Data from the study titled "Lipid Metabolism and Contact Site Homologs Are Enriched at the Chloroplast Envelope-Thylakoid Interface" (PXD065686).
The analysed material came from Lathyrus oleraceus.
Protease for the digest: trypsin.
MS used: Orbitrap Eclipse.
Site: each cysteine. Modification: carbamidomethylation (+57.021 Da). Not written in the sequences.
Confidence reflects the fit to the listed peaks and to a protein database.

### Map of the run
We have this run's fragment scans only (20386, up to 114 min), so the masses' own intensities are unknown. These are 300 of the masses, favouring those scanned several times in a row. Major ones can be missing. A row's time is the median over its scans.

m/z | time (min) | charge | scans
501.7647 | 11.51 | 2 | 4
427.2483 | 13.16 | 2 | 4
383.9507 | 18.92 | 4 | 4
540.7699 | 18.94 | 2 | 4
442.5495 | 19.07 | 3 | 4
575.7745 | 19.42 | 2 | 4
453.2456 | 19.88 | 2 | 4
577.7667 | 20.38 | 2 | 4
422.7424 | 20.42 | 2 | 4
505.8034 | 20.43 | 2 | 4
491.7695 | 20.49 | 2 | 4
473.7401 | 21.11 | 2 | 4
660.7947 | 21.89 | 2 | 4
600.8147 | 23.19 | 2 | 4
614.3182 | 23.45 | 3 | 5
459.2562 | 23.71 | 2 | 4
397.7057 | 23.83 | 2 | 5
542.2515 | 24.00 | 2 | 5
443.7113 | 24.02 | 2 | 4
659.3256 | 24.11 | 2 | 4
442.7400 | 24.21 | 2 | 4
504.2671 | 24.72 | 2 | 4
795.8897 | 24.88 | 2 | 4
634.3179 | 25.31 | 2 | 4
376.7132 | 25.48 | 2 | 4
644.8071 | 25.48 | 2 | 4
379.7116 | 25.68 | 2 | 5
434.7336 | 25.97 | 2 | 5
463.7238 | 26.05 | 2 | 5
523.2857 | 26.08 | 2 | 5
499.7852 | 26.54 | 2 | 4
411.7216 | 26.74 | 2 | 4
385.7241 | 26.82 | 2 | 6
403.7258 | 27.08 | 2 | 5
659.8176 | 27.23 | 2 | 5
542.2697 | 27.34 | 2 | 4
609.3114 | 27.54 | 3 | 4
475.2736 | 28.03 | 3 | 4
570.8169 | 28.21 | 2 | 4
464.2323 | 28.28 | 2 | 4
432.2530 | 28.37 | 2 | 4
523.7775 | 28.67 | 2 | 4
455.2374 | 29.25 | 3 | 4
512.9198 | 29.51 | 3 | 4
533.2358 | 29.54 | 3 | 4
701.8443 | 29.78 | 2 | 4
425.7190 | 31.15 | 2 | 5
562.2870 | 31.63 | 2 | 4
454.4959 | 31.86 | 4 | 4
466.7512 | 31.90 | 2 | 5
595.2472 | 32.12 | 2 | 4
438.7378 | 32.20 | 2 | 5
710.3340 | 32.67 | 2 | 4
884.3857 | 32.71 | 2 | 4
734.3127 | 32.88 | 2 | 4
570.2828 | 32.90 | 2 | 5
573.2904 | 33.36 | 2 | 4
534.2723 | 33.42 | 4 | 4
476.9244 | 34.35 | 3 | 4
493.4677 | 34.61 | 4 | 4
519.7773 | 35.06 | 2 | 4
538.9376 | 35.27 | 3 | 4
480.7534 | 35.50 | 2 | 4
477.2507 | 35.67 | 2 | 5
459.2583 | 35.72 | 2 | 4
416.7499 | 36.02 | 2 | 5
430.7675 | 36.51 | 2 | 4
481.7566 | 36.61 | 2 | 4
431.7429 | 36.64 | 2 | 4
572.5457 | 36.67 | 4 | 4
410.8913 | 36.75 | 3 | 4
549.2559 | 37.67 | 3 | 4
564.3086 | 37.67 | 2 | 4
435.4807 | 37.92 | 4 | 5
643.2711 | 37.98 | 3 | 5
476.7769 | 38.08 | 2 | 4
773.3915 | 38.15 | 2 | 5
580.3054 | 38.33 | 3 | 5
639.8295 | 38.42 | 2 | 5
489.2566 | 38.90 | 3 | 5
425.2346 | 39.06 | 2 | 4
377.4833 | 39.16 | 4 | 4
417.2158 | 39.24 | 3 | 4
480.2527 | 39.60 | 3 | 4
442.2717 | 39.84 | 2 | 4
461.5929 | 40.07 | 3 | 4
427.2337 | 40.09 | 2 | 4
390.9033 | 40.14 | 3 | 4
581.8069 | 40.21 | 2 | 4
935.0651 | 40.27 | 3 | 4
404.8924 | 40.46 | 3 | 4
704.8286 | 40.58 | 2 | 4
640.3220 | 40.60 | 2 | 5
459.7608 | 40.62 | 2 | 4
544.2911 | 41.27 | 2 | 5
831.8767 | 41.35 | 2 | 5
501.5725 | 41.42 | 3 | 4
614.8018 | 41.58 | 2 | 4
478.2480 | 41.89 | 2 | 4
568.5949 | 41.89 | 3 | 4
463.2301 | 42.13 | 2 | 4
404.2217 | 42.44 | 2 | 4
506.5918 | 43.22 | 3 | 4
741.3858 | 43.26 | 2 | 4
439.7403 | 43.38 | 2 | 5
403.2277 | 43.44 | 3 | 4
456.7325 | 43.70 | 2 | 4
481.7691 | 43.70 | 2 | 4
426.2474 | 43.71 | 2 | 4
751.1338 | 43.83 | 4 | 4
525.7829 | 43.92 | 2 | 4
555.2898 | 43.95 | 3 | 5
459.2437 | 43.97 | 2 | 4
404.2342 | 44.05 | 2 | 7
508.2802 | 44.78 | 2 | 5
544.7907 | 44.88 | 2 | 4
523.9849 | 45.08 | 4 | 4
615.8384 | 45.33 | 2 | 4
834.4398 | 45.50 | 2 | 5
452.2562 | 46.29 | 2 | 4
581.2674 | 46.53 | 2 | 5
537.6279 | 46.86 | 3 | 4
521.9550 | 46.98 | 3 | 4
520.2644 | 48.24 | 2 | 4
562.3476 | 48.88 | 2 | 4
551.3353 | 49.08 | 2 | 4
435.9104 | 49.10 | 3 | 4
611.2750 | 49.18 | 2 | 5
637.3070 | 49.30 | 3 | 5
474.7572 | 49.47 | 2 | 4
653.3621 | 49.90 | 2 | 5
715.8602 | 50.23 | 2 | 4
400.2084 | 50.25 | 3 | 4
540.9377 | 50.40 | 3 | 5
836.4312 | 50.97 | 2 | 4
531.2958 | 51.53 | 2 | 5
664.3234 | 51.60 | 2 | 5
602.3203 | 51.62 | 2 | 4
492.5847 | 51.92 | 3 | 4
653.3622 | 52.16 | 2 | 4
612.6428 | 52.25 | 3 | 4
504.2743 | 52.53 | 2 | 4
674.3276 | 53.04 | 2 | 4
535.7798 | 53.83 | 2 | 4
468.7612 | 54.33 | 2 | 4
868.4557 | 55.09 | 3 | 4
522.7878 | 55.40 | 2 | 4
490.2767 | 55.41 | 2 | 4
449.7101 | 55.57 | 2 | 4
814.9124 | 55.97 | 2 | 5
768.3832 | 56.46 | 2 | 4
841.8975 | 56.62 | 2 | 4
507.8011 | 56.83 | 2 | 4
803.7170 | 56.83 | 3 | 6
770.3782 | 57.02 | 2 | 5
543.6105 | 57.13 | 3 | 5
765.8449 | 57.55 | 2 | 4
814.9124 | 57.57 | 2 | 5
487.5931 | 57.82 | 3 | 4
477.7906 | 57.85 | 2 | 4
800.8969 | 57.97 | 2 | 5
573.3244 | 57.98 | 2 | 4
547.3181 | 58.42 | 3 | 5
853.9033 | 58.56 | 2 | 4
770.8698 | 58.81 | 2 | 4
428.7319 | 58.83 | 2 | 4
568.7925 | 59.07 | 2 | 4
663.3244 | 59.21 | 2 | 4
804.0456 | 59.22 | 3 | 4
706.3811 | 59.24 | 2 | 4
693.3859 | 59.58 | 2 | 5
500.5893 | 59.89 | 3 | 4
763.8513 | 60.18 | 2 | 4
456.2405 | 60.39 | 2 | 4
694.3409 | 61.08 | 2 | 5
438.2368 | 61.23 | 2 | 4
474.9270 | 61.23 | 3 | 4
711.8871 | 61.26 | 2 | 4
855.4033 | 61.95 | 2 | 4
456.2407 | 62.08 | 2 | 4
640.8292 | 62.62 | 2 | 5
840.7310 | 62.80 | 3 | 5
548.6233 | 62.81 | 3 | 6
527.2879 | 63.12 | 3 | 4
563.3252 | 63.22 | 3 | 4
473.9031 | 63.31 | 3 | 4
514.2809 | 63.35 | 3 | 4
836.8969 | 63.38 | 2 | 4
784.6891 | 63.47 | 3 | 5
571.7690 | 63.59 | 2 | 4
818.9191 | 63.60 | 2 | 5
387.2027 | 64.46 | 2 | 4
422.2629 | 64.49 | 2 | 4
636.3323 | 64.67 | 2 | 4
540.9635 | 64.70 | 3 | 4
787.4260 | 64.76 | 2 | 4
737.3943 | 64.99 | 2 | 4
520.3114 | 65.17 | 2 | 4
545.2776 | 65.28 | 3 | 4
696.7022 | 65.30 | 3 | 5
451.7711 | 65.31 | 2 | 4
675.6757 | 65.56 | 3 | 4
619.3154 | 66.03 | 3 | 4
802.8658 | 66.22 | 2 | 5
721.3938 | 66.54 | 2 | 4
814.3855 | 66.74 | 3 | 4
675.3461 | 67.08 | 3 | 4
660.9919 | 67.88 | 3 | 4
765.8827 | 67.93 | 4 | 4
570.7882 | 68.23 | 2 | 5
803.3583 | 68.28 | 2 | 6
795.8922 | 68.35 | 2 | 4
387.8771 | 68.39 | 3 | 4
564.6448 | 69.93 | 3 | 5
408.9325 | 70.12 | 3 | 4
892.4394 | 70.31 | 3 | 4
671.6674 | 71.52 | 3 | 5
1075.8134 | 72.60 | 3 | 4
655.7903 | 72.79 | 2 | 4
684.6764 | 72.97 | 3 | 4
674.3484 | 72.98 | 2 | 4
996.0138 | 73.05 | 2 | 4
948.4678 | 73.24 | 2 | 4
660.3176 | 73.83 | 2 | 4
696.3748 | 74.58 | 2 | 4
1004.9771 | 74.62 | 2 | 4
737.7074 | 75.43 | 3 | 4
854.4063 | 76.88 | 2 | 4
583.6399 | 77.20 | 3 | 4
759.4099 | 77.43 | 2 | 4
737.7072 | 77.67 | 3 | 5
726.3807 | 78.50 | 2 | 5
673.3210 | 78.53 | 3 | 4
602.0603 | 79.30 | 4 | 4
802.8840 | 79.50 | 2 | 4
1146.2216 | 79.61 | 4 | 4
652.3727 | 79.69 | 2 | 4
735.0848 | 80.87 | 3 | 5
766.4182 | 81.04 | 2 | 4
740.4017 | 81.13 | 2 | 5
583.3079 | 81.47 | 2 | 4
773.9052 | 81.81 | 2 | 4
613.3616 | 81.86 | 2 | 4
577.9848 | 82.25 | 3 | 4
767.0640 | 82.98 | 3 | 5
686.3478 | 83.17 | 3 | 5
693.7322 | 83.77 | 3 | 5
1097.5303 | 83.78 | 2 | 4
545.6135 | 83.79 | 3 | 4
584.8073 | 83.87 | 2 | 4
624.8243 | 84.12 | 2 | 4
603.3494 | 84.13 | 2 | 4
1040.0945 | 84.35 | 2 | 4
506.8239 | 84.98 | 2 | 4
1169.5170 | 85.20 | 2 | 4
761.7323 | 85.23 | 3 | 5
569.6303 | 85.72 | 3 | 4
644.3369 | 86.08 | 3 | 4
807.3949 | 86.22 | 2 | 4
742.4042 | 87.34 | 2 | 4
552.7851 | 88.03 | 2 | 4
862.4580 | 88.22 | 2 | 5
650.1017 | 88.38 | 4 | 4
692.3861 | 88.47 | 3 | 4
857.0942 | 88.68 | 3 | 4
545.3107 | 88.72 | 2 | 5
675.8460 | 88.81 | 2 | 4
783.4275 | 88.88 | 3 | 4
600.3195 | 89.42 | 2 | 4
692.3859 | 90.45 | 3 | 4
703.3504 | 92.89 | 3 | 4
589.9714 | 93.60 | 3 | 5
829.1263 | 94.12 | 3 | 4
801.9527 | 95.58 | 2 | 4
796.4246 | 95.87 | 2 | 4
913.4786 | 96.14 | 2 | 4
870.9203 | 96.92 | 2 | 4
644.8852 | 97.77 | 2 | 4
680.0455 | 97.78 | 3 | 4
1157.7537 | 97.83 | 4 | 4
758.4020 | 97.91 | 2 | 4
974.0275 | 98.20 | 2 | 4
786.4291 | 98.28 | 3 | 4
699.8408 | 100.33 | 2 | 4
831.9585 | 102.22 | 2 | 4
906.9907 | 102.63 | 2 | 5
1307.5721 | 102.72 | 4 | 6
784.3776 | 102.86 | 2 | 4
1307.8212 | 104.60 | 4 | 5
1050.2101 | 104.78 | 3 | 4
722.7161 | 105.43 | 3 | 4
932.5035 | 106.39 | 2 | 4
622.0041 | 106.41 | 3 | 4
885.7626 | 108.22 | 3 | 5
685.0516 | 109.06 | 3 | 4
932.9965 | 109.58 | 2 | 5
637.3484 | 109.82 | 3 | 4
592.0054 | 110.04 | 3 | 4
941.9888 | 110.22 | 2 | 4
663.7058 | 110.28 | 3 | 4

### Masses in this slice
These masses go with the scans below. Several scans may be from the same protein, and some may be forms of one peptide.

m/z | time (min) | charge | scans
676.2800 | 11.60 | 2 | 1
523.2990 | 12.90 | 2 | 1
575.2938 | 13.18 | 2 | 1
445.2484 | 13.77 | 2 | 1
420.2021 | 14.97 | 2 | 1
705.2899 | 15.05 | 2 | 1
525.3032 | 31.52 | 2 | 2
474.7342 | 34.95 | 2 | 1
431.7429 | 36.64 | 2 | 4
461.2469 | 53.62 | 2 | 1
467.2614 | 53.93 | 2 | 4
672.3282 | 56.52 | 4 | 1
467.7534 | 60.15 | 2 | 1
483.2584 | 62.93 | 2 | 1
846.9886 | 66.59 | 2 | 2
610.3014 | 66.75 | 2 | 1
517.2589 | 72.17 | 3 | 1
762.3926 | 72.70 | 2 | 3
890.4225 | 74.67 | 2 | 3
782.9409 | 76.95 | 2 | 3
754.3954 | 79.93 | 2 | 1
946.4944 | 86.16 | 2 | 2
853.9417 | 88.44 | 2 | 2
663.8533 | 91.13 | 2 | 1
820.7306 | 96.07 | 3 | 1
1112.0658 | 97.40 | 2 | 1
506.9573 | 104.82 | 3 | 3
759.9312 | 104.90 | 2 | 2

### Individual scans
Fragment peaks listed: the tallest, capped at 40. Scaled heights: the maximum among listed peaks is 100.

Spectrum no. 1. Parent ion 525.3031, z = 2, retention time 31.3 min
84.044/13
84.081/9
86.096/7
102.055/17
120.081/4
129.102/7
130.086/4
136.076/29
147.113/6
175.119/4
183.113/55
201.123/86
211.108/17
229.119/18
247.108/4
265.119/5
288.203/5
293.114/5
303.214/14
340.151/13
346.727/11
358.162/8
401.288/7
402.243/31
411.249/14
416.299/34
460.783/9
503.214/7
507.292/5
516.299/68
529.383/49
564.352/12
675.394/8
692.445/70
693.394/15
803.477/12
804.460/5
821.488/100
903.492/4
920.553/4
Peaks accounted for:
  821.488 y(6)
  201.123 a(2)
  692.445 y(5)
  516.299 precursor-H2O++
  529.383 y(4)
  416.299 y(3)
  402.243 y(6)-H2O++
  136.076 imm Y
  229.119 b(2)
  102.055 a(1)
  211.108 b(2)-H2O
  303.214 y(2)
  411.249 y(6)++
  84.044 imm E-H2O
  340.151 b(3)-H2O
  803.477 y(6)-H2O
  346.727 y(5)++
  460.783 y(7)++
  84.081 imm K-NH3
  358.162 b(3)
  129.102 y(1)-H2O
  503.214 b(4)-H2O
  86.096 imm L/I
  147.113 y(1)
  265.119 internal EY-CO
  293.114 internal EY
  804.460 y(6)-NH3
  903.492 b(7)
  130.086 y(1)-NH3
  920.553 y(7)
Top candidate: EVEYLLRK (very high, 99%)
Source protein: Ribulose bisphosphate carboxylase small subunit, chloroplastic 3 (RBCS.3A, P07689) (or a close relative)

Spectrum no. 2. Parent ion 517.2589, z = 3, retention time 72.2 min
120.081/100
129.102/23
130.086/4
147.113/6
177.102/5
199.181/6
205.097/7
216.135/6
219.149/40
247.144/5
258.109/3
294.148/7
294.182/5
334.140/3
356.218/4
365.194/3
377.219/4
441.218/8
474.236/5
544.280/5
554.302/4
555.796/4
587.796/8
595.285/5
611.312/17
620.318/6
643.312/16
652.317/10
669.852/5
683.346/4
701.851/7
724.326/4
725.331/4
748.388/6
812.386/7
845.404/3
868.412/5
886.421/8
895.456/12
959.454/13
Peaks accounted for:
  120.081 imm F
  219.149 a(2)
  129.102 y(1)-H2O
  643.312 y(10)-H2O++
  959.454 y(7)
  895.456 y(7)-CH4SO
  652.317 y(10)++
  441.218 y(3)
  587.796 y(9)++
  812.386 y(6)
  294.148 y(2)
  701.851 y(11)++
  147.113 y(1)
  748.388 y(6)-CH4SO
  216.135 internal SK
  620.318 y(10)-CH4SO++
  247.144 b(2)
  544.280 y(8)++
  669.852 y(11)-CH4SO++
  683.346 y(5)
  555.796 y(9)-CH4SO++
  377.219 y(3)-CH4SO
  130.086 y(1)-NH3
  554.302 y(4)
Top candidate: FVESKFEEIFM[Oxidation]K (very high, 99%)
Source protein: Peroxygenase 4 (KIW84_061259, A0A9D4W514)

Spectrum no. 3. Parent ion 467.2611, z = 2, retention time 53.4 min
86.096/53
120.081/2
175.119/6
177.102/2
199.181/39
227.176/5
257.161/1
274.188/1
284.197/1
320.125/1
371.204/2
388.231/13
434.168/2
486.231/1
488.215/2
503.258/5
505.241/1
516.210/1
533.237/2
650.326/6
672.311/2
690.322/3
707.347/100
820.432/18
Peaks accounted for:
  707.347 y(6)
  86.096 imm L/I
  199.181 a(2)
  820.432 y(7)
  388.231 y(3)
  175.119 y(1)
  650.326 y(5)
  503.258 y(4)
  227.176 b(2)
  690.322 y(6)-NH3
  371.204 y(3)-NH3
  120.081 imm F
  434.168 internal GFDN
  284.197 b(3)
  320.125 internal GFD
  274.188 y(2)
  486.231 y(4)-NH3
  257.161 y(2)-NH3
Top candidate: IIGFDNVR (very high, 99%)
Source protein: Ribulose bisphosphate carboxylase small subunit, chloroplastic 3 (RBCS.3A, P07689) (or a close relative)

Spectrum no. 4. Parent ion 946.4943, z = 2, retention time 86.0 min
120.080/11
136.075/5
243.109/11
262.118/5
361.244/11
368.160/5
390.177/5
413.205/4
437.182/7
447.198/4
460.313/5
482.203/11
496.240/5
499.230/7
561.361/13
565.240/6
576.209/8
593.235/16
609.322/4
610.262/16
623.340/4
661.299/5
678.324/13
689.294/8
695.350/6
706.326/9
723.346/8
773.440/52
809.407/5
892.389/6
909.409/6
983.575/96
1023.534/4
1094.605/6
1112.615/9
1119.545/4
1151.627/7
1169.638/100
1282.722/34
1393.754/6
Peaks accounted for:
  1169.638 y(11)
  983.575 y(9)
  773.440 y(7)
  1282.722 y(12)
  593.235 b(5)-NH3
  610.262 b(5)
  561.361 y(5)
  243.109 internal NQ
  361.244 y(3)
  482.203 b(4)
  120.080 imm F
  1112.615 y(10)
  723.346 b(6)
  1151.627 y(11)-H2O
  1094.605 y(10)-H2O
  892.389 b(8)-NH3
  695.350 a(6)
  1393.754 y(13)-NH3
  909.409 b(8)
  368.160 b(3)
  262.118 internal FN
  390.177 internal FNQ
  460.313 y(4)
  136.075 imm Y
  447.198 internal GFNQ
  623.340 internal PLPDTV
  1119.545 b(10)
  413.205 internal PDTV
Top candidate: YGFNQIGEPLPDTVTLK (very high, 99%)
Source protein: Omega-6 fatty acid desaturase (KIW84_040250, A0A9D4X867)

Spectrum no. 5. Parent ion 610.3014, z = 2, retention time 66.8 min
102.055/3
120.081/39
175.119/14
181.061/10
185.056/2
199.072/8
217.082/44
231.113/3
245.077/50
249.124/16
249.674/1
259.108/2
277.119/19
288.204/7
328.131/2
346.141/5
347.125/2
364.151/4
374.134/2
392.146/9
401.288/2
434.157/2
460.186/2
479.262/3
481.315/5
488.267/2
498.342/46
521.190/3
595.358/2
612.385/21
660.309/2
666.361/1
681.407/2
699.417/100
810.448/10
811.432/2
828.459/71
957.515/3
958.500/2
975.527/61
Peaks accounted for:
  699.417 y(6)
  828.459 y(7)
  975.527 y(8)
  245.077 b(2)
  498.342 y(4)
  217.082 a(2)
  120.081 imm F
  612.385 y(5)
  277.119 internal EF
  249.124 internal EF-CO
  175.119 y(1)
  810.448 y(7)-H2O
  392.146 b(3)
  288.204 y(2)
  481.315 y(4)-NH3
  364.151 a(3)
  479.262 y(8)-H2O++
  102.055 imm E
  521.190 b(4)
  957.515 y(8)-H2O
  374.134 b(3)-H2O
  488.267 y(8)++
  811.432 y(7)-NH3
  401.288 y(3)
  595.358 y(5)-NH3
  259.108 internal EF-H2O
  958.500 y(8)-NH3
  681.407 y(6)-H2O
Top candidate: DEFESNPLLR (very high, 99%)
Source protein: Omega-6 fatty acid desaturase (KIW84_040250, A0A9D4X867)

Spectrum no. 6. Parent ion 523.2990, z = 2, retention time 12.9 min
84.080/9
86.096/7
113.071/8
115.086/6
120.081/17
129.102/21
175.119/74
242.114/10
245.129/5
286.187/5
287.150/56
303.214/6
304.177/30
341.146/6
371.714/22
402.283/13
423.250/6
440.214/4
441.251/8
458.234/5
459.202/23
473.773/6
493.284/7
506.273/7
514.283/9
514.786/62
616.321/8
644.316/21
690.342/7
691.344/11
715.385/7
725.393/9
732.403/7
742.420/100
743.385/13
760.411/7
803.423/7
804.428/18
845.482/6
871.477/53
Peaks accounted for:
  742.420 y(6)
  175.119 y(1)
  514.786 precursor-NH3++
  287.150 b(2)-NH3
  871.477 b(7)
  304.177 b(2)
  371.714 y(6)++
  644.316 b(5)
  120.081 imm F
  743.385 b(6)
  402.283 y(3)
  84.080 imm K-NH3
  725.393 y(6)-NH3
  441.251 y(7)-NH3++
  616.321 a(5)
  715.385 a(6)
  303.214 y(2)
  341.146 internal PNE
  286.187 y(2)-NH3
  440.214 internal PNEV
Top candidate: FRPNEVKR (very high, 99%)
Source protein: Omega-6 fatty acid desaturase (KIW84_040250, A0A9D4X867)

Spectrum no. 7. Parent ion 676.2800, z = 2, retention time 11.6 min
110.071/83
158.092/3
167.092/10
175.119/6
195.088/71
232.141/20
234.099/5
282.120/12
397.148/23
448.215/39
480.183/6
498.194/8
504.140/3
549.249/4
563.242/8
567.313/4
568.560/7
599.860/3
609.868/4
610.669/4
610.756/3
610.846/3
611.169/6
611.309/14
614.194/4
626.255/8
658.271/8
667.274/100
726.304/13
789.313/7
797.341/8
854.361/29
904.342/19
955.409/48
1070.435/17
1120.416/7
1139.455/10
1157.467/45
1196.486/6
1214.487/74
Peaks accounted for:
  667.274 precursor-H2O++
  110.071 imm H
  1214.487 y(12)
  195.088 b(2)
  955.409 y(9)
  1157.467 y(11)
  448.215 y(4)
  854.361 y(8)
  397.148 b(4)
  232.141 y(2)
  904.342 b(9)
  1070.435 y(10)
  726.304 y(6)
  282.120 b(3)
  1139.455 y(11)-H2O
  167.092 a(2)
  797.341 y(7)
  563.242 y(5)
  498.194 b(5)
  626.255 b(7)
  1120.416 b(11)
  789.313 b(8)
  1196.486 y(12)-H2O
  175.119 y(1)
  480.183 b(5)-H2O
  158.092 y(1)-NH3
Top candidate: HGSDTGAYDSEGR (very high, 99%)
Source protein: a variant or close relative of Peroxygenase 4 (KIW84_061259, A0A9D4W514)

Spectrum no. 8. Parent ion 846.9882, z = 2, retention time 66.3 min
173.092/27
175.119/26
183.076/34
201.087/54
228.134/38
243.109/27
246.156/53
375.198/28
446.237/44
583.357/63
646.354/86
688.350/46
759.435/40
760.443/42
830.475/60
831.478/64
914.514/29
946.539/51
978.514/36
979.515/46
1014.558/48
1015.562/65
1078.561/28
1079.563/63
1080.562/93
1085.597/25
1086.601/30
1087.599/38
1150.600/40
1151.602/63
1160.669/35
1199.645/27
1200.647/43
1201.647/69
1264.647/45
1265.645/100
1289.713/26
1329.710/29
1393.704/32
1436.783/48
Peaks accounted for:
  583.357 y(5)
  946.539 y(8)
  1436.783 y(12)
  1160.669 y(10)
  1289.713 y(11)
  175.119 y(1)
Top candidate: KKFETLSYLPPLTR (high, 90%)
Source protein: Ribulose bisphosphate carboxylase small subunit, chloroplastic 3 (RBCS.3A, P07689) (or a close relative)
Likely interfering peptide: EAVQNATM[Oxidation]ALSLAEAR (2+), giving b(2) 201.087, y(2) 246.156, y(3) 375.198, y(4) 446.237, y(6) 646.354, y(7) 759.435, y(8) 830.475, y(10) 1078.561

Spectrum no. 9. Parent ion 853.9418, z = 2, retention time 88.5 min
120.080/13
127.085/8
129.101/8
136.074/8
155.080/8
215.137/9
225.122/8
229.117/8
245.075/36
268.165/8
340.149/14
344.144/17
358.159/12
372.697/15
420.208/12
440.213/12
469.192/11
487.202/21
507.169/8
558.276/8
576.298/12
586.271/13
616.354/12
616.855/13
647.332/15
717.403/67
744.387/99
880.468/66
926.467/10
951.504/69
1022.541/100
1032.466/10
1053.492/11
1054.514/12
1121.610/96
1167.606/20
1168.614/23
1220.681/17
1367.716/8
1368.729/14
Peaks accounted for:
  1022.541 y(9)
  1121.610 y(10)
  951.504 y(8)
  717.403 y(6)
  880.468 y(7)
  245.075 internal DE
  487.202 b(4)
  1220.681 y(11)
  344.144 internal DEV
  340.149 b(3)-H2O
  586.271 b(5)
  120.080 imm F
  358.159 b(3)
  469.192 b(4)-H2O
  215.137 a(2)
  225.122 b(2)-H2O
  558.276 a(5)
  229.117 internal LD
  136.074 imm Y
Top candidate: ELDEVVAAYPQAFVR (very high, 99%)
Source protein: Ribulose bisphosphate carboxylase small subunit, chloroplastic 3 (RBCS.3A, P07689) (or a close relative)

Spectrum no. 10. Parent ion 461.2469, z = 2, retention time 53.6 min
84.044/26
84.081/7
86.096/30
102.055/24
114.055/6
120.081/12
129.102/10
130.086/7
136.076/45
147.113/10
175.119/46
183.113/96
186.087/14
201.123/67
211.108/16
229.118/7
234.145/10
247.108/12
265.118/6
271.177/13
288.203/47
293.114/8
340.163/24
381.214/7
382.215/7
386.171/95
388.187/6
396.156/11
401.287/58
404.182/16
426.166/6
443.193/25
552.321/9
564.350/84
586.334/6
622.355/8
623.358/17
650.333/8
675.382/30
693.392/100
Peaks accounted for:
  86.096 imm L/I
  147.113 y(1)
  129.102 y(1)-H2O
  650.333 y(5)
  382.215 y(6)++
  84.081 imm K-NH3
  130.086 y(1)-NH3
  586.334 y(5)-CH4SO
Top candidate: TGIM[Oxidation]GWIK (high, 90%)
Source protein: Omega-6 fatty acid desaturase (KIW84_040250, A0A9D4X867)

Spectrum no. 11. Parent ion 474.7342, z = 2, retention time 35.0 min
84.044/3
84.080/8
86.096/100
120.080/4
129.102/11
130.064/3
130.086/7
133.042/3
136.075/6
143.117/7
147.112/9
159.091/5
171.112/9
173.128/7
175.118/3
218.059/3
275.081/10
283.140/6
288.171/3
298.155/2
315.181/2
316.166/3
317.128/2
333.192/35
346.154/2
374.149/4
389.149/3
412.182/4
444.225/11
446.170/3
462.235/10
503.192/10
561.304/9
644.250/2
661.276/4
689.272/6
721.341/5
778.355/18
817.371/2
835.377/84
Peaks accounted for:
  86.096 imm L/I
  835.377 y(7)
  333.192 y(2)
  778.355 y(6)
  129.102 y(1)-H2O
  444.225 y(3)-H2O
  462.235 y(3)
  275.081 internal GGC
  171.112 b(2)
  147.112 y(1)
  561.304 y(4)
  84.080 imm K-NH3
  130.086 y(1)-NH3
  143.117 a(2)
  159.091 imm W
  721.341 y(5)
  374.149 internal GGCV
  446.170 internal GCVE
  316.166 y(2)-NH3
  84.044 imm E-H2O
  133.042 imm C(cam)
  218.059 internal GC
  389.149 internal CVE
  315.181 y(2)-H2O
  817.371 y(7)-H2O
  317.128 internal GCV
Top candidate: IGGCVEWK (very high, 99%)
Source protein: Peroxygenase 4 (KIW84_061259, A0A9D4W514)

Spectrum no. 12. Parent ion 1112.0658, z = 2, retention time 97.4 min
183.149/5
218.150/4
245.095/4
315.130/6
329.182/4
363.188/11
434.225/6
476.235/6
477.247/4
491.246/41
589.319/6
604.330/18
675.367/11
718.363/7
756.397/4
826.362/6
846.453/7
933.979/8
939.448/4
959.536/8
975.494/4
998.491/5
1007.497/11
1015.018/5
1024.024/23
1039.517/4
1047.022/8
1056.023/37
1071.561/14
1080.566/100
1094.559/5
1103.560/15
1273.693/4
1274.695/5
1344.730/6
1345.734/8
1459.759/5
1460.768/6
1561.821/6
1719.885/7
Peaks accounted for:
  1103.560 precursor-NH3++
  1345.734 y(12) isotope
  959.536 y(8)
  718.363 y(6)
  846.453 y(7)
  589.319 y(5)
  1460.768 y(13) isotope
  476.235 y(4)
  1344.730 y(12)
  1274.695 y(11) isotope
  183.149 a(2)
  998.491 y(18)-NH3++
  1459.759 y(13)
  218.150 y(2)
  1273.693 y(11)
  329.182 y(3)-H2O
Top candidate: LPM[Oxidation]FGTTDASQVLKELEEAK (high, 90%)
Source protein: a variant or close relative of Ribulose bisphosphate carboxylase small subunit, chloroplastic 3 (RBCS.3A, P07689)

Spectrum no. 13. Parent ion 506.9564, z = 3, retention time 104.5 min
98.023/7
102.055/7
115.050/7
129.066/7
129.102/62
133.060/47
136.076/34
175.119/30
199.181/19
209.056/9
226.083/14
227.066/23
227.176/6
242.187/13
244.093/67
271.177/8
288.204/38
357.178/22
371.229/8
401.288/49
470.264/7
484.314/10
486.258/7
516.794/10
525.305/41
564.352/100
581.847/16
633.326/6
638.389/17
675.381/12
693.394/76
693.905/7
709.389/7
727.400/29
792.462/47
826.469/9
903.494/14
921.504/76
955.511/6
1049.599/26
Peaks accounted for:
  564.352 y(4)
  693.394 y(5)
  921.504 y(7)
  244.093 b(2)
  401.288 y(3)
  792.462 y(6)
  525.305 y(8)++
  288.204 y(2)
  136.076 imm Y
  175.119 y(1)
  727.400 b(6)
  1049.599 y(8)
  227.066 b(2)-NH3
  357.178 b(3)
  199.181 internal LL-CO
  638.389 y(10)++
  581.847 y(9)++
  226.083 b(2)-H2O
  903.494 y(7)-H2O
  242.187 internal LK
  675.381 y(5)-H2O
  516.794 y(8)-NH3++
  484.314 internal LLKE
  826.469 b(7)
  271.177 y(2)-NH3
  371.229 internal LKE
  709.389 b(6)-H2O
  102.055 imm E
  693.905 y(11)-NH3++
  470.264 b(4)
  486.258 internal KEVE
  955.511 b(8)
  227.176 internal LL
Top candidate: DQLLKEVEYLLR (very high, 99%)
Source protein: Ribulose bisphosphate carboxylase small subunit, chloroplastic 3 (RBCS.3A, P07689) (or a close relative)

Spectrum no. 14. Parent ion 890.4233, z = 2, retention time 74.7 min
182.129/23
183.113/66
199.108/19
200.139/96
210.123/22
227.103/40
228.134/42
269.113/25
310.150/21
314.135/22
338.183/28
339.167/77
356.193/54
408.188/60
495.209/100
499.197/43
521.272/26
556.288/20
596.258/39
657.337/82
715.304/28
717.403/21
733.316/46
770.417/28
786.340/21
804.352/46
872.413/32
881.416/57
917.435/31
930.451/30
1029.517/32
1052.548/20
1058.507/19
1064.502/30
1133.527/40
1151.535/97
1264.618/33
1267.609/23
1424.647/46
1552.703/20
Peaks accounted for:
  495.209 y(4)
  1151.535 y(10)
  200.139 a(2)
  339.167 b(3)-NH3
  881.416 precursor-H2O++
  356.193 b(3)
  804.352 y(7)
  1424.647 y(12)
  733.316 y(6)
  499.197 b(4)-NH3
  228.134 b(2)
  227.103 internal PE
  1133.527 y(10)-H2O
  596.258 y(5)
  1264.618 y(11)
  1029.517 b(9)-H2O
  917.435 y(8)
  1064.502 y(9)
  338.183 b(3)-H2O
  715.304 y(6)-H2O
  269.113 y(2)
  210.123 b(2)-H2O
  314.135 internal PES
  310.150 internal AHT
  786.340 y(7)-H2O
  1552.703 y(13)
  199.108 internal TP
Top candidate: QVQCISFIAHTPESY (very high, 99%)
Source protein: Ribulose bisphosphate carboxylase small subunit, chloroplastic 3 (RBCS.3A, P07689) (or a close relative)

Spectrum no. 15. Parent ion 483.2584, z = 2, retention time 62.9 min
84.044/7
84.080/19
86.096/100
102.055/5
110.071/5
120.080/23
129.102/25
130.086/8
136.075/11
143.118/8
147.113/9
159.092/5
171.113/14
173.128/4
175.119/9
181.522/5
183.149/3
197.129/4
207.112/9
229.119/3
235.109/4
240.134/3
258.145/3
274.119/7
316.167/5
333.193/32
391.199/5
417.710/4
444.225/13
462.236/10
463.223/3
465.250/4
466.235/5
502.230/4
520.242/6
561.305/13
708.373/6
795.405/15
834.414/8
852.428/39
Peaks accounted for:
  86.096 imm L/I
  852.428 y(7)
  333.193 y(2)
  129.102 y(1)-H2O
  120.080 imm F
  84.080 imm K-NH3
  795.405 y(6)
  171.113 b(2)
  561.305 y(4)
  444.225 y(3)-H2O
  462.236 y(3)
  147.113 y(1)
  207.112 internal SF-CO
  143.118 a(2)
  130.086 y(1)-NH3
  834.414 y(7)-H2O
  84.044 imm E-H2O
  708.373 y(5)
  316.167 y(2)-NH3
  159.092 imm W
  391.199 internal GSFV
  102.055 imm E
  235.109 internal SF
  417.710 y(7)-H2O++
  229.119 internal VE
  240.134 b(3)-H2O
  258.145 b(3)
  463.223 internal SFVE
Top candidate: IGSFVEWK (very high, 99%)
Source protein: a variant or close relative of Peroxygenase 4 (KIW84_061259, A0A9D4W514)

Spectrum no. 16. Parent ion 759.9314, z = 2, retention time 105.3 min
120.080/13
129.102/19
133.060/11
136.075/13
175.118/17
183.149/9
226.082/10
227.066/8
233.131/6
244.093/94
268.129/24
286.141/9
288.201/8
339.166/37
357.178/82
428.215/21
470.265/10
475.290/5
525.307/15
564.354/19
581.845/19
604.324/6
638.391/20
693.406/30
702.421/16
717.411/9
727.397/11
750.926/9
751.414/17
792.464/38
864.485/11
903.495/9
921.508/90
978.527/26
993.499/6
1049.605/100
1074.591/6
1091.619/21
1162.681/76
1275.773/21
The same neutral mass as scan 13, in a different charge state. Recurring here: that scan's y(4), y(5), y(6), y(7), y(8), y(8)++, y(9)++ and y(10)++.
Peaks accounted for:
  1049.605 y(8)
  244.093 b(2)
  921.508 y(7)
  357.178 b(3)
  1162.681 y(9)
  792.464 y(6)
  339.166 b(3)-H2O
  693.406 y(5)
  1275.773 y(10)
  638.391 y(10)++
  581.845 y(9)++
  564.354 y(4)
  175.118 y(1)
  751.414 precursor-NH3++
  702.421 y(11)++
  525.307 y(8)++
  136.075 imm Y
  727.397 b(6)
  470.265 b(4)
  226.082 b(2)-H2O
  903.495 y(7)-H2O
  750.926 precursor-H2O++
  227.066 b(2)-NH3
  288.201 y(2)
Top candidate: DQLLKEVEYLLR (very high, 99%)
Source protein: Ribulose bisphosphate carboxylase small subunit, chloroplastic 3 (RBCS.3A, P07689) (or a close relative)

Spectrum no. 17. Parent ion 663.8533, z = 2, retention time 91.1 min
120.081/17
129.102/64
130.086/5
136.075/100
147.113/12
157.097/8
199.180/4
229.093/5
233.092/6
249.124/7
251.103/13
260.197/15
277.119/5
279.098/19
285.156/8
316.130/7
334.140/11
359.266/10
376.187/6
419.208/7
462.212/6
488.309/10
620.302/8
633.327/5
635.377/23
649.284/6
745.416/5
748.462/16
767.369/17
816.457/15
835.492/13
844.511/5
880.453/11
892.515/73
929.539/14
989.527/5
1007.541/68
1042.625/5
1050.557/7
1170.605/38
Peaks accounted for:
  136.075 imm Y
  892.515 y(8)
  1007.541 y(9)
  129.102 a(2)
  1170.605 y(10)
  635.377 y(5)
  279.098 internal YD
  120.081 imm F
  748.462 y(6)
  260.197 y(2)
  835.492 y(7)
  251.103 internal YD-CO
  147.113 y(1)
  488.309 y(4)
  359.266 y(3)
  157.097 b(2)
  249.124 internal FE-CO
  376.187 internal FEV
  277.119 internal FE
  989.527 y(9)-H2O
  130.086 y(1)-NH3
Top candidate: GVYDGSLFEVLK (very high, 99%)
Source protein: a variant or close relative of Peroxygenase 4 (KIW84_061259, A0A9D4W514)

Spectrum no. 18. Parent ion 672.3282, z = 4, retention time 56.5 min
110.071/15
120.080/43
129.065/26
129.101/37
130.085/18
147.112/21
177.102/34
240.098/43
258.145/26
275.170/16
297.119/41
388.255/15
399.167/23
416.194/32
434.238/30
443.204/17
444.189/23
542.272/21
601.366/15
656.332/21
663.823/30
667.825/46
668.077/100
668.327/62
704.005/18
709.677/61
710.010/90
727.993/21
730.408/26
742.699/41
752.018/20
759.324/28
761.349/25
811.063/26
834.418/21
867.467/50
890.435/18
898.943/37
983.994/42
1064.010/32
Peaks accounted for:
  668.077 precursor-NH3++++
  710.010 y(18)+++ isotope
  668.327 precursor-NH3++++ isotope
  709.677 y(18)+++
  867.467 y(7)
  667.825 precursor-H2O++++
  240.098 b(2)-NH3
  120.080 imm F
  983.994 y(17)++
  742.699 y(19)+++
  297.119 b(3)-NH3
  129.101 y(1)-H2O
  898.943 y(15)++
  1064.010 y(18)++
  434.238 y(7)++
  759.324 b(7)-H2O
  730.408 y(6)
  258.145 y(2)-NH3
  444.189 b(4)-NH3
  147.112 y(1)
  834.418 y(14)++
  542.272 b(5)-H2O
  656.332 y(17)+++
  130.085 y(1)-NH3
  443.204 b(4)-H2O
  275.170 y(2)
  388.255 y(3)
  601.366 y(5)
  110.071 imm H
Top candidate: QQGFVCGIEDKEQNSVHENVLQK (very high, 99%)
Source protein: Peroxygenase 4 (KIW84_061259, A0A9D4W514)

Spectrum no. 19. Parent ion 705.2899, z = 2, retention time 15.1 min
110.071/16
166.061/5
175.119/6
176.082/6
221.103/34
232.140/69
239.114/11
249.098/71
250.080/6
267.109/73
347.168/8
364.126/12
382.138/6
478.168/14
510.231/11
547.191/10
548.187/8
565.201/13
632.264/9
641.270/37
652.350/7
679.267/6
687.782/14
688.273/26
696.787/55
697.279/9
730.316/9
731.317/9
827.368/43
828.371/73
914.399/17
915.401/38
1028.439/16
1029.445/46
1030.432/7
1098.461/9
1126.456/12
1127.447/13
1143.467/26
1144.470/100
Peaks accounted for:
  267.109 b(2)
  249.098 b(2)-H2O
  232.140 y(2)
  827.368 y(7)
  1143.467 y(10)
  914.399 y(8)
  110.071 imm H
  1028.439 y(9)
  478.168 b(4)-H2O
  565.201 b(5)-H2O
  1126.456 y(10)-NH3
  364.126 b(3)-H2O
  239.114 a(2)
  510.231 y(4)
  730.316 y(6)
  347.168 y(3)
  382.138 b(3)
  175.119 y(1)
Top candidate: EHN[Deamidated]NSPGYYDGR (very high, 98%)
Source protein: a variant or close relative of Ribulose bisphosphate carboxylase small subunit, chloroplastic 3 (RBCS.3A, P07689)

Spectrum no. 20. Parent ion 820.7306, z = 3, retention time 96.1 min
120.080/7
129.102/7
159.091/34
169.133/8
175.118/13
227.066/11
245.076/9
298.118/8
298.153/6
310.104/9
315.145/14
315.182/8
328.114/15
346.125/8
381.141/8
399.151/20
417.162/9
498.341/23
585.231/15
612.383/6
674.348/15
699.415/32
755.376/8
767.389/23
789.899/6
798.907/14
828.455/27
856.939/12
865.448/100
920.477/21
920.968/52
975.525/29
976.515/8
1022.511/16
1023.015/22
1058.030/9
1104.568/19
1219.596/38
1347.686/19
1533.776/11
Compared with scan 5, the neutral mass is about 1240.58 Da heavier. The peaks in common include scan 5's y(1), y(4), y(5), y(6), y(7) and y(8).
Peaks accounted for:
  865.448 y(14)++
  920.968 y(15)-NH3++
  1219.596 y(10)
  159.091 imm W
  699.415 y(6)
  975.525 y(8)
  828.455 y(7)
  498.341 y(4)
  767.389 y(12)++
  1023.015 y(16)++ isotope
  920.477 y(15)-H2O++
  399.151 b(4)-H2O
  1347.686 y(11)
  1104.568 y(9)
  1022.511 y(16)++
  328.114 b(3)-H2O
  585.231 b(5)-H2O
  674.348 y(11)++
  315.145 internal WQ
  175.118 y(1)
  856.939 y(14)-NH3++
  227.066 b(2)-H2O
  1533.776 y(12)
  1058.030 y(17)++
  417.162 b(4)
  245.076 b(2)
  315.182 internal WK
  346.125 b(3)
  755.376 internal PVWKDE
  120.080 imm F
  612.383 y(5)
Top candidate: EDTAWQPVWKDEFESNPLLR (very high, 99%)
Source protein: Omega-6 fatty acid desaturase (KIW84_040250, A0A9D4X867)

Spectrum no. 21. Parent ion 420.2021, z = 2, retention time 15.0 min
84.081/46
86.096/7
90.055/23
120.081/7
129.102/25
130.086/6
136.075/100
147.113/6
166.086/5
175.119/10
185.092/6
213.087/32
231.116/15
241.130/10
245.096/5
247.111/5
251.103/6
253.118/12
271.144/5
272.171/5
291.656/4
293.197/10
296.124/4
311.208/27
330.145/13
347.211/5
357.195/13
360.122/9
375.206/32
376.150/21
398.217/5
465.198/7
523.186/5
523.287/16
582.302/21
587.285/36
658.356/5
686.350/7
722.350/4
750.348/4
Peaks accounted for:
  136.075 imm Y
  84.081 imm K-NH3
  587.285 b(5)
  375.206 b(3)
  311.208 b(3)-CH4SO
  90.055 y(1)
  376.150 internal PDY
  523.287 b(5)-CH4SO
  357.195 b(3)-H2O
  253.118 y(2)
  360.122 internal M[Oxidation]PD
  465.198 y(4)
  686.350 b(6)-CH4SO
  347.211 a(3)
  523.186 internal M[Oxidation]PDY
  750.348 b(6)
  722.350 a(6)
Top candidate: KVM[Oxidation]PDYA (very high, 98%)
Source protein: Omega-6 fatty acid desaturase (KIW84_040250, A0A9D4X867)

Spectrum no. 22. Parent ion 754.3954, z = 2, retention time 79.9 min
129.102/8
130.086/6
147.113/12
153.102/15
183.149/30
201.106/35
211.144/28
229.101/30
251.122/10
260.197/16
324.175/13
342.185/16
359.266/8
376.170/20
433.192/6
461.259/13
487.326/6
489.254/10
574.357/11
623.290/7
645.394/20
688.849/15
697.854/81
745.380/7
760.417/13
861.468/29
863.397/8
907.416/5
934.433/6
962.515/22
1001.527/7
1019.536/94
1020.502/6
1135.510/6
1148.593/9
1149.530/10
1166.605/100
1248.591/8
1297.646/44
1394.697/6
Peaks accounted for:
  1166.605 y(11)
  1019.536 y(10)
  697.854 y(13)++
  1297.646 y(12)
  201.106 internal PM-CO
  183.149 a(2)
  229.101 internal PM
  861.468 y(8)
  211.144 b(2)
  962.515 y(9)
  645.394 y(6)
  376.170 internal PMF
  342.185 b(3)
  260.197 y(2)
  688.849 y(13)-H2O++
  461.259 a(4)
  760.417 y(7)
  324.175 b(3)-H2O
  147.113 y(1)
  574.357 y(5)
  489.254 b(4)
  1149.530 b(11)
  1148.593 y(11)-H2O
  863.397 b(8)
  1248.591 b(12)
  359.266 y(3)
  129.102 y(1)-H2O
  1001.527 y(10)-H2O
  130.086 y(1)-NH3
  433.192 internal PMFG
  1394.697 y(13)
  487.326 y(4)
  934.433 b(9)
Top candidate: LPMFGTTDASQVLK (very high, 99%)
Source protein: Ribulose bisphosphate carboxylase small subunit, chloroplastic 3 (RBCS.3A, P07689) (or a close relative)

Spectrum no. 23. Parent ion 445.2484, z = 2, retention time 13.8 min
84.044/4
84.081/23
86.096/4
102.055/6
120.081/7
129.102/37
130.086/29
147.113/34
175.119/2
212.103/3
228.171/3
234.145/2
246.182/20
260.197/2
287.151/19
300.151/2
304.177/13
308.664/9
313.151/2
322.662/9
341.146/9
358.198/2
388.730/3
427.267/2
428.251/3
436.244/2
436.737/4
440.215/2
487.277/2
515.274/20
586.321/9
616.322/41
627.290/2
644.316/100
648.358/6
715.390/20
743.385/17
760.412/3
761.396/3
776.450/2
Compared with scan 6, the neutral mass is about 156.10 Da lighter. The peaks in common include that scan's b(2), b(5) and b(6). Moved by the same mass: that scan's y(2) to 147.113 (y(1) here), y(3) to 246.182 (y(2) here), y(6) to 586.321 (y(5) here).
Peaks accounted for:
  644.316 b(5)
  616.322 a(5)
  129.102 y(1)-H2O
  147.113 y(1)
  130.086 y(1)-NH3
  84.081 imm K-NH3
  715.390 a(6)
  246.182 y(2)
  515.274 b(4)
  287.151 b(2)-NH3
  743.385 b(6)
  304.177 b(2)
  322.662 b(5)++
  341.146 internal PNE
  586.321 y(5)
  120.081 imm F
  102.055 imm E
  84.044 imm E-H2O
  436.737 precursor-NH3++
  212.103 internal PN
  228.171 y(2)-H2O
  358.198 y(3)-NH3
  627.290 b(5)-NH3
  440.215 internal PNEV
  436.244 precursor-H2O++
  487.277 a(4)
Top candidate: FRPNEVK (very high, 99%)
Source protein: Omega-6 fatty acid desaturase (KIW84_040250, A0A9D4X867)

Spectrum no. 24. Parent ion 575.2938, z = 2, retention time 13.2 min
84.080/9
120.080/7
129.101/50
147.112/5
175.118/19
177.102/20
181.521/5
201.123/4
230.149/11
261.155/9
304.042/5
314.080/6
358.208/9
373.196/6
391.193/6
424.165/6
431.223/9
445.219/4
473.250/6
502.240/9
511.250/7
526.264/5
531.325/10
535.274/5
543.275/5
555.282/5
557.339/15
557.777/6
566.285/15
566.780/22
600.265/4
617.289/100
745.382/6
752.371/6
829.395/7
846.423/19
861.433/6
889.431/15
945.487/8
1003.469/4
Peaks accounted for:
  129.101 y(1)-H2O
  566.780 precursor-NH3++
  177.102 a(2)
  846.423 y(6)
  889.431 b(7)
  566.285 precursor-H2O++
  502.240 b(8)++
  84.080 imm K-NH3
  261.155 y(2)
  945.487 y(7)
  120.080 imm F
  829.395 y(6)-NH3
  752.371 b(6)
  861.433 a(7)
  473.250 y(7)++
  147.112 y(1)
  445.219 b(7)++
  1003.469 b(8)
Top candidate: GFVYREHNK (very high, 99%)
Source protein: Ribulose bisphosphate carboxylase small subunit, chloroplastic 3 (RBCS.3A, P07689) (or a close relative)

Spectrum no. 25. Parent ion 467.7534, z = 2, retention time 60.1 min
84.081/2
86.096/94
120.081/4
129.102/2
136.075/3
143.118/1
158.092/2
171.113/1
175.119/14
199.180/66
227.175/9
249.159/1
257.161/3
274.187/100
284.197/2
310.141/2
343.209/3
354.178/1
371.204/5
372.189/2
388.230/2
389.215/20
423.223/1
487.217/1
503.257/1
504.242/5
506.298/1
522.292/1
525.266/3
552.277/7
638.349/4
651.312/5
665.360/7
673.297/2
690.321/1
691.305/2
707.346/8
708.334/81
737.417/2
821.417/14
Against scan 3, the neutral mass is about 0.98 Da heavier. Recurring here: that scan's b(2), b(3), y(1) and y(2). Moved by the same mass: scan 3's y(3) to 389.215, y(4) to 504.242, y(5) to 651.312, y(6) to 708.334, y(7) to 821.417.
Peaks accounted for:
  274.187 y(2)
  86.096 imm L/I
  708.334 y(6)
  199.180 a(2)
  389.215 y(3)
  821.417 y(7)
  175.119 y(1)
  227.175 b(2)
  371.204 y(3)-H2O
  504.242 y(4)
  651.312 y(5)
  120.081 imm F
  257.161 y(2)-NH3
  284.197 b(3)
  372.189 y(3)-NH3
  691.305 y(6)-NH3
  158.092 y(1)-NH3
  171.113 internal IG
  690.321 y(6)-H2O
  143.118 internal IG-CO
  487.217 y(4)-NH3
Top candidate: IIGFDN[Deamidated]VR (very high, 99%)
Source protein: Ribulose bisphosphate carboxylase small subunit, chloroplastic 3 (RBCS.3A, P07689) (or a close relative)

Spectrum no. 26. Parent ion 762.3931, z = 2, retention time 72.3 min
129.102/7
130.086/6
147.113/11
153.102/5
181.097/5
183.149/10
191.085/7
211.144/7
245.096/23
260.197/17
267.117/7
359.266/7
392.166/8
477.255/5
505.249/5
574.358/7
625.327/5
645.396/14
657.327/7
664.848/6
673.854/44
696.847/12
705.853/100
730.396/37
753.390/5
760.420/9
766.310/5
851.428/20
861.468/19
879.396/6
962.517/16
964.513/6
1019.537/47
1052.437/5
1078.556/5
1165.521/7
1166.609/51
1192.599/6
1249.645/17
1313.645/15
Relative to scan 22, the neutral mass is about 16.00 Da heavier. The peaks in common include that scan's y(3), y(5), y(6), y(7), y(8), y(9), y(10) and y(11). Moved by the same mass, divided by the ion's charge: that scan's b(4) to 505.249, b(8) to 879.396, b(11) to 1165.521, y(12) to 1313.645, y(13)++ to 705.853.
Peaks accounted for:
  705.853 y(13)++
  1166.609 y(11)
  1019.537 y(10)
  673.854 y(13)-CH4SO++
  730.396 precursor-CH4SO++
  245.096 internal PM[Oxidation]
  861.468 y(8)
  1249.645 y(12)-CH4SO
  260.197 y(2)
  962.517 y(9)
  1313.645 y(12)
  645.396 y(6)
  696.847 y(13)-H2O++
  147.113 y(1)
  183.149 a(2)
  760.420 y(7)
  392.166 internal PM[Oxidation]F
  359.266 y(3)
  657.327 y(12)++
  574.358 y(5)
  129.102 y(1)-H2O
  1165.521 b(11)
  211.144 b(2)
  879.396 b(8)
  130.086 y(1)-NH3
  477.255 a(4)
  505.249 b(4)
  625.327 y(12)-CH4SO++
  753.390 precursor-H2O++
Top candidate: LPM[Oxidation]FGTTDASQVLK (very high, 99%)
Source protein: Ribulose bisphosphate carboxylase small subunit, chloroplastic 3 (RBCS.3A, P07689) (or a close relative)

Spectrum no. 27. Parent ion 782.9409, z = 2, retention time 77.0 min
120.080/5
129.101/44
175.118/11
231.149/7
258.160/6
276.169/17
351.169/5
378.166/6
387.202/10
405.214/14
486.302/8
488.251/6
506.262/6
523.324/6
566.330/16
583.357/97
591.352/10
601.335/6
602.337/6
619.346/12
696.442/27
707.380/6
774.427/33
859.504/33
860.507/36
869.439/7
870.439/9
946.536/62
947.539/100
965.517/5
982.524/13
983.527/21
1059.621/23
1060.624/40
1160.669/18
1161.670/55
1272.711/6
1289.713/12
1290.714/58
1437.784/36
Compared with scan 8, the neutral mass is about 128.09 Da lighter. Recurring here: scan 8's y(1), y(5), y(8) and y(10).
Peaks accounted for:
  583.357 y(5)
  946.536 y(8)
  860.507 y(7) isotope
  774.427 precursor-NH3++
  859.504 y(7)
  696.442 y(6)
  1059.621 y(9)
  1160.669 y(10)
  276.169 b(2)
  566.330 y(5)-NH3
  405.214 b(3)
  982.524 b(8)
  1289.713 b(11)
  619.346 b(5)
  175.118 y(1)
  591.352 a(5)
  387.202 b(3)-H2O
  486.302 y(4)
  869.439 b(7)
  488.251 b(4)-H2O
  601.335 b(5)-H2O
  378.166 internal FET
  506.262 b(4)
  258.160 b(2)-H2O
  120.080 imm F
Top candidate: KFETLSYLPPLTR (very high, 99%)
Source protein: Ribulose bisphosphate carboxylase small subunit, chloroplastic 3 (RBCS.3A, P07689) (or a close relative)

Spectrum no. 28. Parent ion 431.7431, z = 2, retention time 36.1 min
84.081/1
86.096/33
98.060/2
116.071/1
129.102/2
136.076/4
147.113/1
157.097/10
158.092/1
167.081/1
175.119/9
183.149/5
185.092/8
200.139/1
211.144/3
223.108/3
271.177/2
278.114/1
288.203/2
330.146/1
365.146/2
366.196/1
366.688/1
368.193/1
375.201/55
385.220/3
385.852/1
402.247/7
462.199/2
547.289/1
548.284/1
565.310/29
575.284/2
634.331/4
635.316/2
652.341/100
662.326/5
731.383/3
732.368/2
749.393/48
Peaks accounted for:
  652.341 y(5)
  375.201 y(6)++
  749.393 y(6)
  86.096 imm L/I
  565.310 y(4)
  157.097 internal PS-CO
  175.119 y(1)
  185.092 internal PS
  402.247 y(3)
  183.149 a(2)
  634.331 y(5)-H2O
  136.076 imm Y
  385.220 y(3)-NH3
  731.383 y(6)-H2O
  211.144 b(2)
  462.199 internal PSYN
  732.368 y(6)-NH3
  288.203 y(2)
  365.146 internal SYN
  635.316 y(5)-NH3
  271.177 y(2)-NH3
  575.284 b(5)
  158.092 y(1)-NH3
  548.284 y(4)-NH3
  366.196 y(6)-H2O++
  547.289 a(5)
  167.081 internal PS-H2O
  366.688 y(6)-NH3++
  278.114 internal YN
Top candidate: IPSYNLR (very high, 99%)
Source protein: Omega-6 fatty acid desaturase (KIW84_040250, A0A9D4X867)

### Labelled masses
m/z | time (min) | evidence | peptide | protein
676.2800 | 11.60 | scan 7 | HGSDTGAYDSEGR | a variant or close relative of Peroxygenase 4 (A0A9D4W514)
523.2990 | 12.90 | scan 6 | FRPNEVKR | Omega-6 fatty acid desaturase (A0A9D4X867)
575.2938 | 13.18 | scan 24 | GFVYREHNK | RBCS.3A (or a close relative)
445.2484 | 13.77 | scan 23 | FRPNEVK | Omega-6 fatty acid desaturase (A0A9D4X867)
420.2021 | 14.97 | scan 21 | KVM[Oxidation]PDYA | Omega-6 fatty acid desaturase (A0A9D4X867)
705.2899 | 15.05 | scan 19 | EHN[Deamidated]NSPGYYDGR | a variant or close relative of RBCS.3A
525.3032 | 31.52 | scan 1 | EVEYLLRK | RBCS.3A (or a close relative)
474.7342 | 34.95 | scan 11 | IGGCVEWK | Peroxygenase 4 (A0A9D4W514)
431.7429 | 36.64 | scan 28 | IPSYNLR | Omega-6 fatty acid desaturase (A0A9D4X867)
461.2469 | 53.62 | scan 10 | TGIM[Oxidation]GWIK | Omega-6 fatty acid desaturase (A0A9D4X867)
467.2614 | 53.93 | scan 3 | IIGFDNVR | RBCS.3A (or a close relative)
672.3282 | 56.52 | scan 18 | QQGFVCGIEDKEQNSVHENVLQK | Peroxygenase 4 (A0A9D4W514)
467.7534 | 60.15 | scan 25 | IIGFDN[Deamidated]VR | RBCS.3A (or a close relative)
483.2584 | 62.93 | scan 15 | IGSFVEWK | a variant or close relative of Peroxygenase 4 (A0A9D4W514)
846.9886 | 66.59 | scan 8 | KKFETLSYLPPLTR | RBCS.3A (or a close relative)
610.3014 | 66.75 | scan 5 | DEFESNPLLR | Omega-6 fatty acid desaturase (A0A9D4X867)
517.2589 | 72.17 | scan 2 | FVESKFEEIFM[Oxidation]K | Peroxygenase 4 (A0A9D4W514)
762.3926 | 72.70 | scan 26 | LPM[Oxidation]FGTTDASQVLK | RBCS.3A (or a close relative)
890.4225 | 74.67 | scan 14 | QVQCISFIAHTPESY | RBCS.3A (or a close relative)
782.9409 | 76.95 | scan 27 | KFETLSYLPPLTR | RBCS.3A (or a close relative)
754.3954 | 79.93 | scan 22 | LPMFGTTDASQVLK | RBCS.3A (or a close relative)
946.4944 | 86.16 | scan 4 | YGFNQIGEPLPDTVTLK | Omega-6 fatty acid desaturase (A0A9D4X867)
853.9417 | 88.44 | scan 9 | ELDEVVAAYPQAFVR | RBCS.3A (or a close relative)
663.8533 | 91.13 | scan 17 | GVYDGSLFEVLK | a variant or close relative of Peroxygenase 4 (A0A9D4W514)
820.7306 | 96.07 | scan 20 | EDTAWQPVWKDEFESNPLLR | Omega-6 fatty acid desaturase (A0A9D4X867)
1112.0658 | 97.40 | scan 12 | LPM[Oxidation]FGTTDASQVLKELEEAK | a variant or close relative of RBCS.3A
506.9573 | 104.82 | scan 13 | DQLLKEVEYLLR | RBCS.3A (or a close relative)
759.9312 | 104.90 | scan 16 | DQLLKEVEYLLR | RBCS.3A (or a close relative)

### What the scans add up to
- Scans 1, 3, 8, 9, 12, 13, 14, 16, 19, 22, 24, 25, 26 and 27: 11 peptides of Ribulose bisphosphate carboxylase small subunit, chloroplastic 3 (RBCS.3A, P07689) or of its close relatives.
- Scans 2, 7, 11, 15, 17 and 18: 6 peptides of Peroxygenase 4 (KIW84_061259, A0A9D4W514) or of its close relatives.
- Scans 4, 5, 6, 10, 20, 21, 23 and 28: 8 peptides of Omega-6 fatty acid desaturase (KIW84_040250, A0A9D4X867). These scans cover residues 190-206, 317-336, 365-372, 395-402, 474-480 and 539-545 of its 545 residues.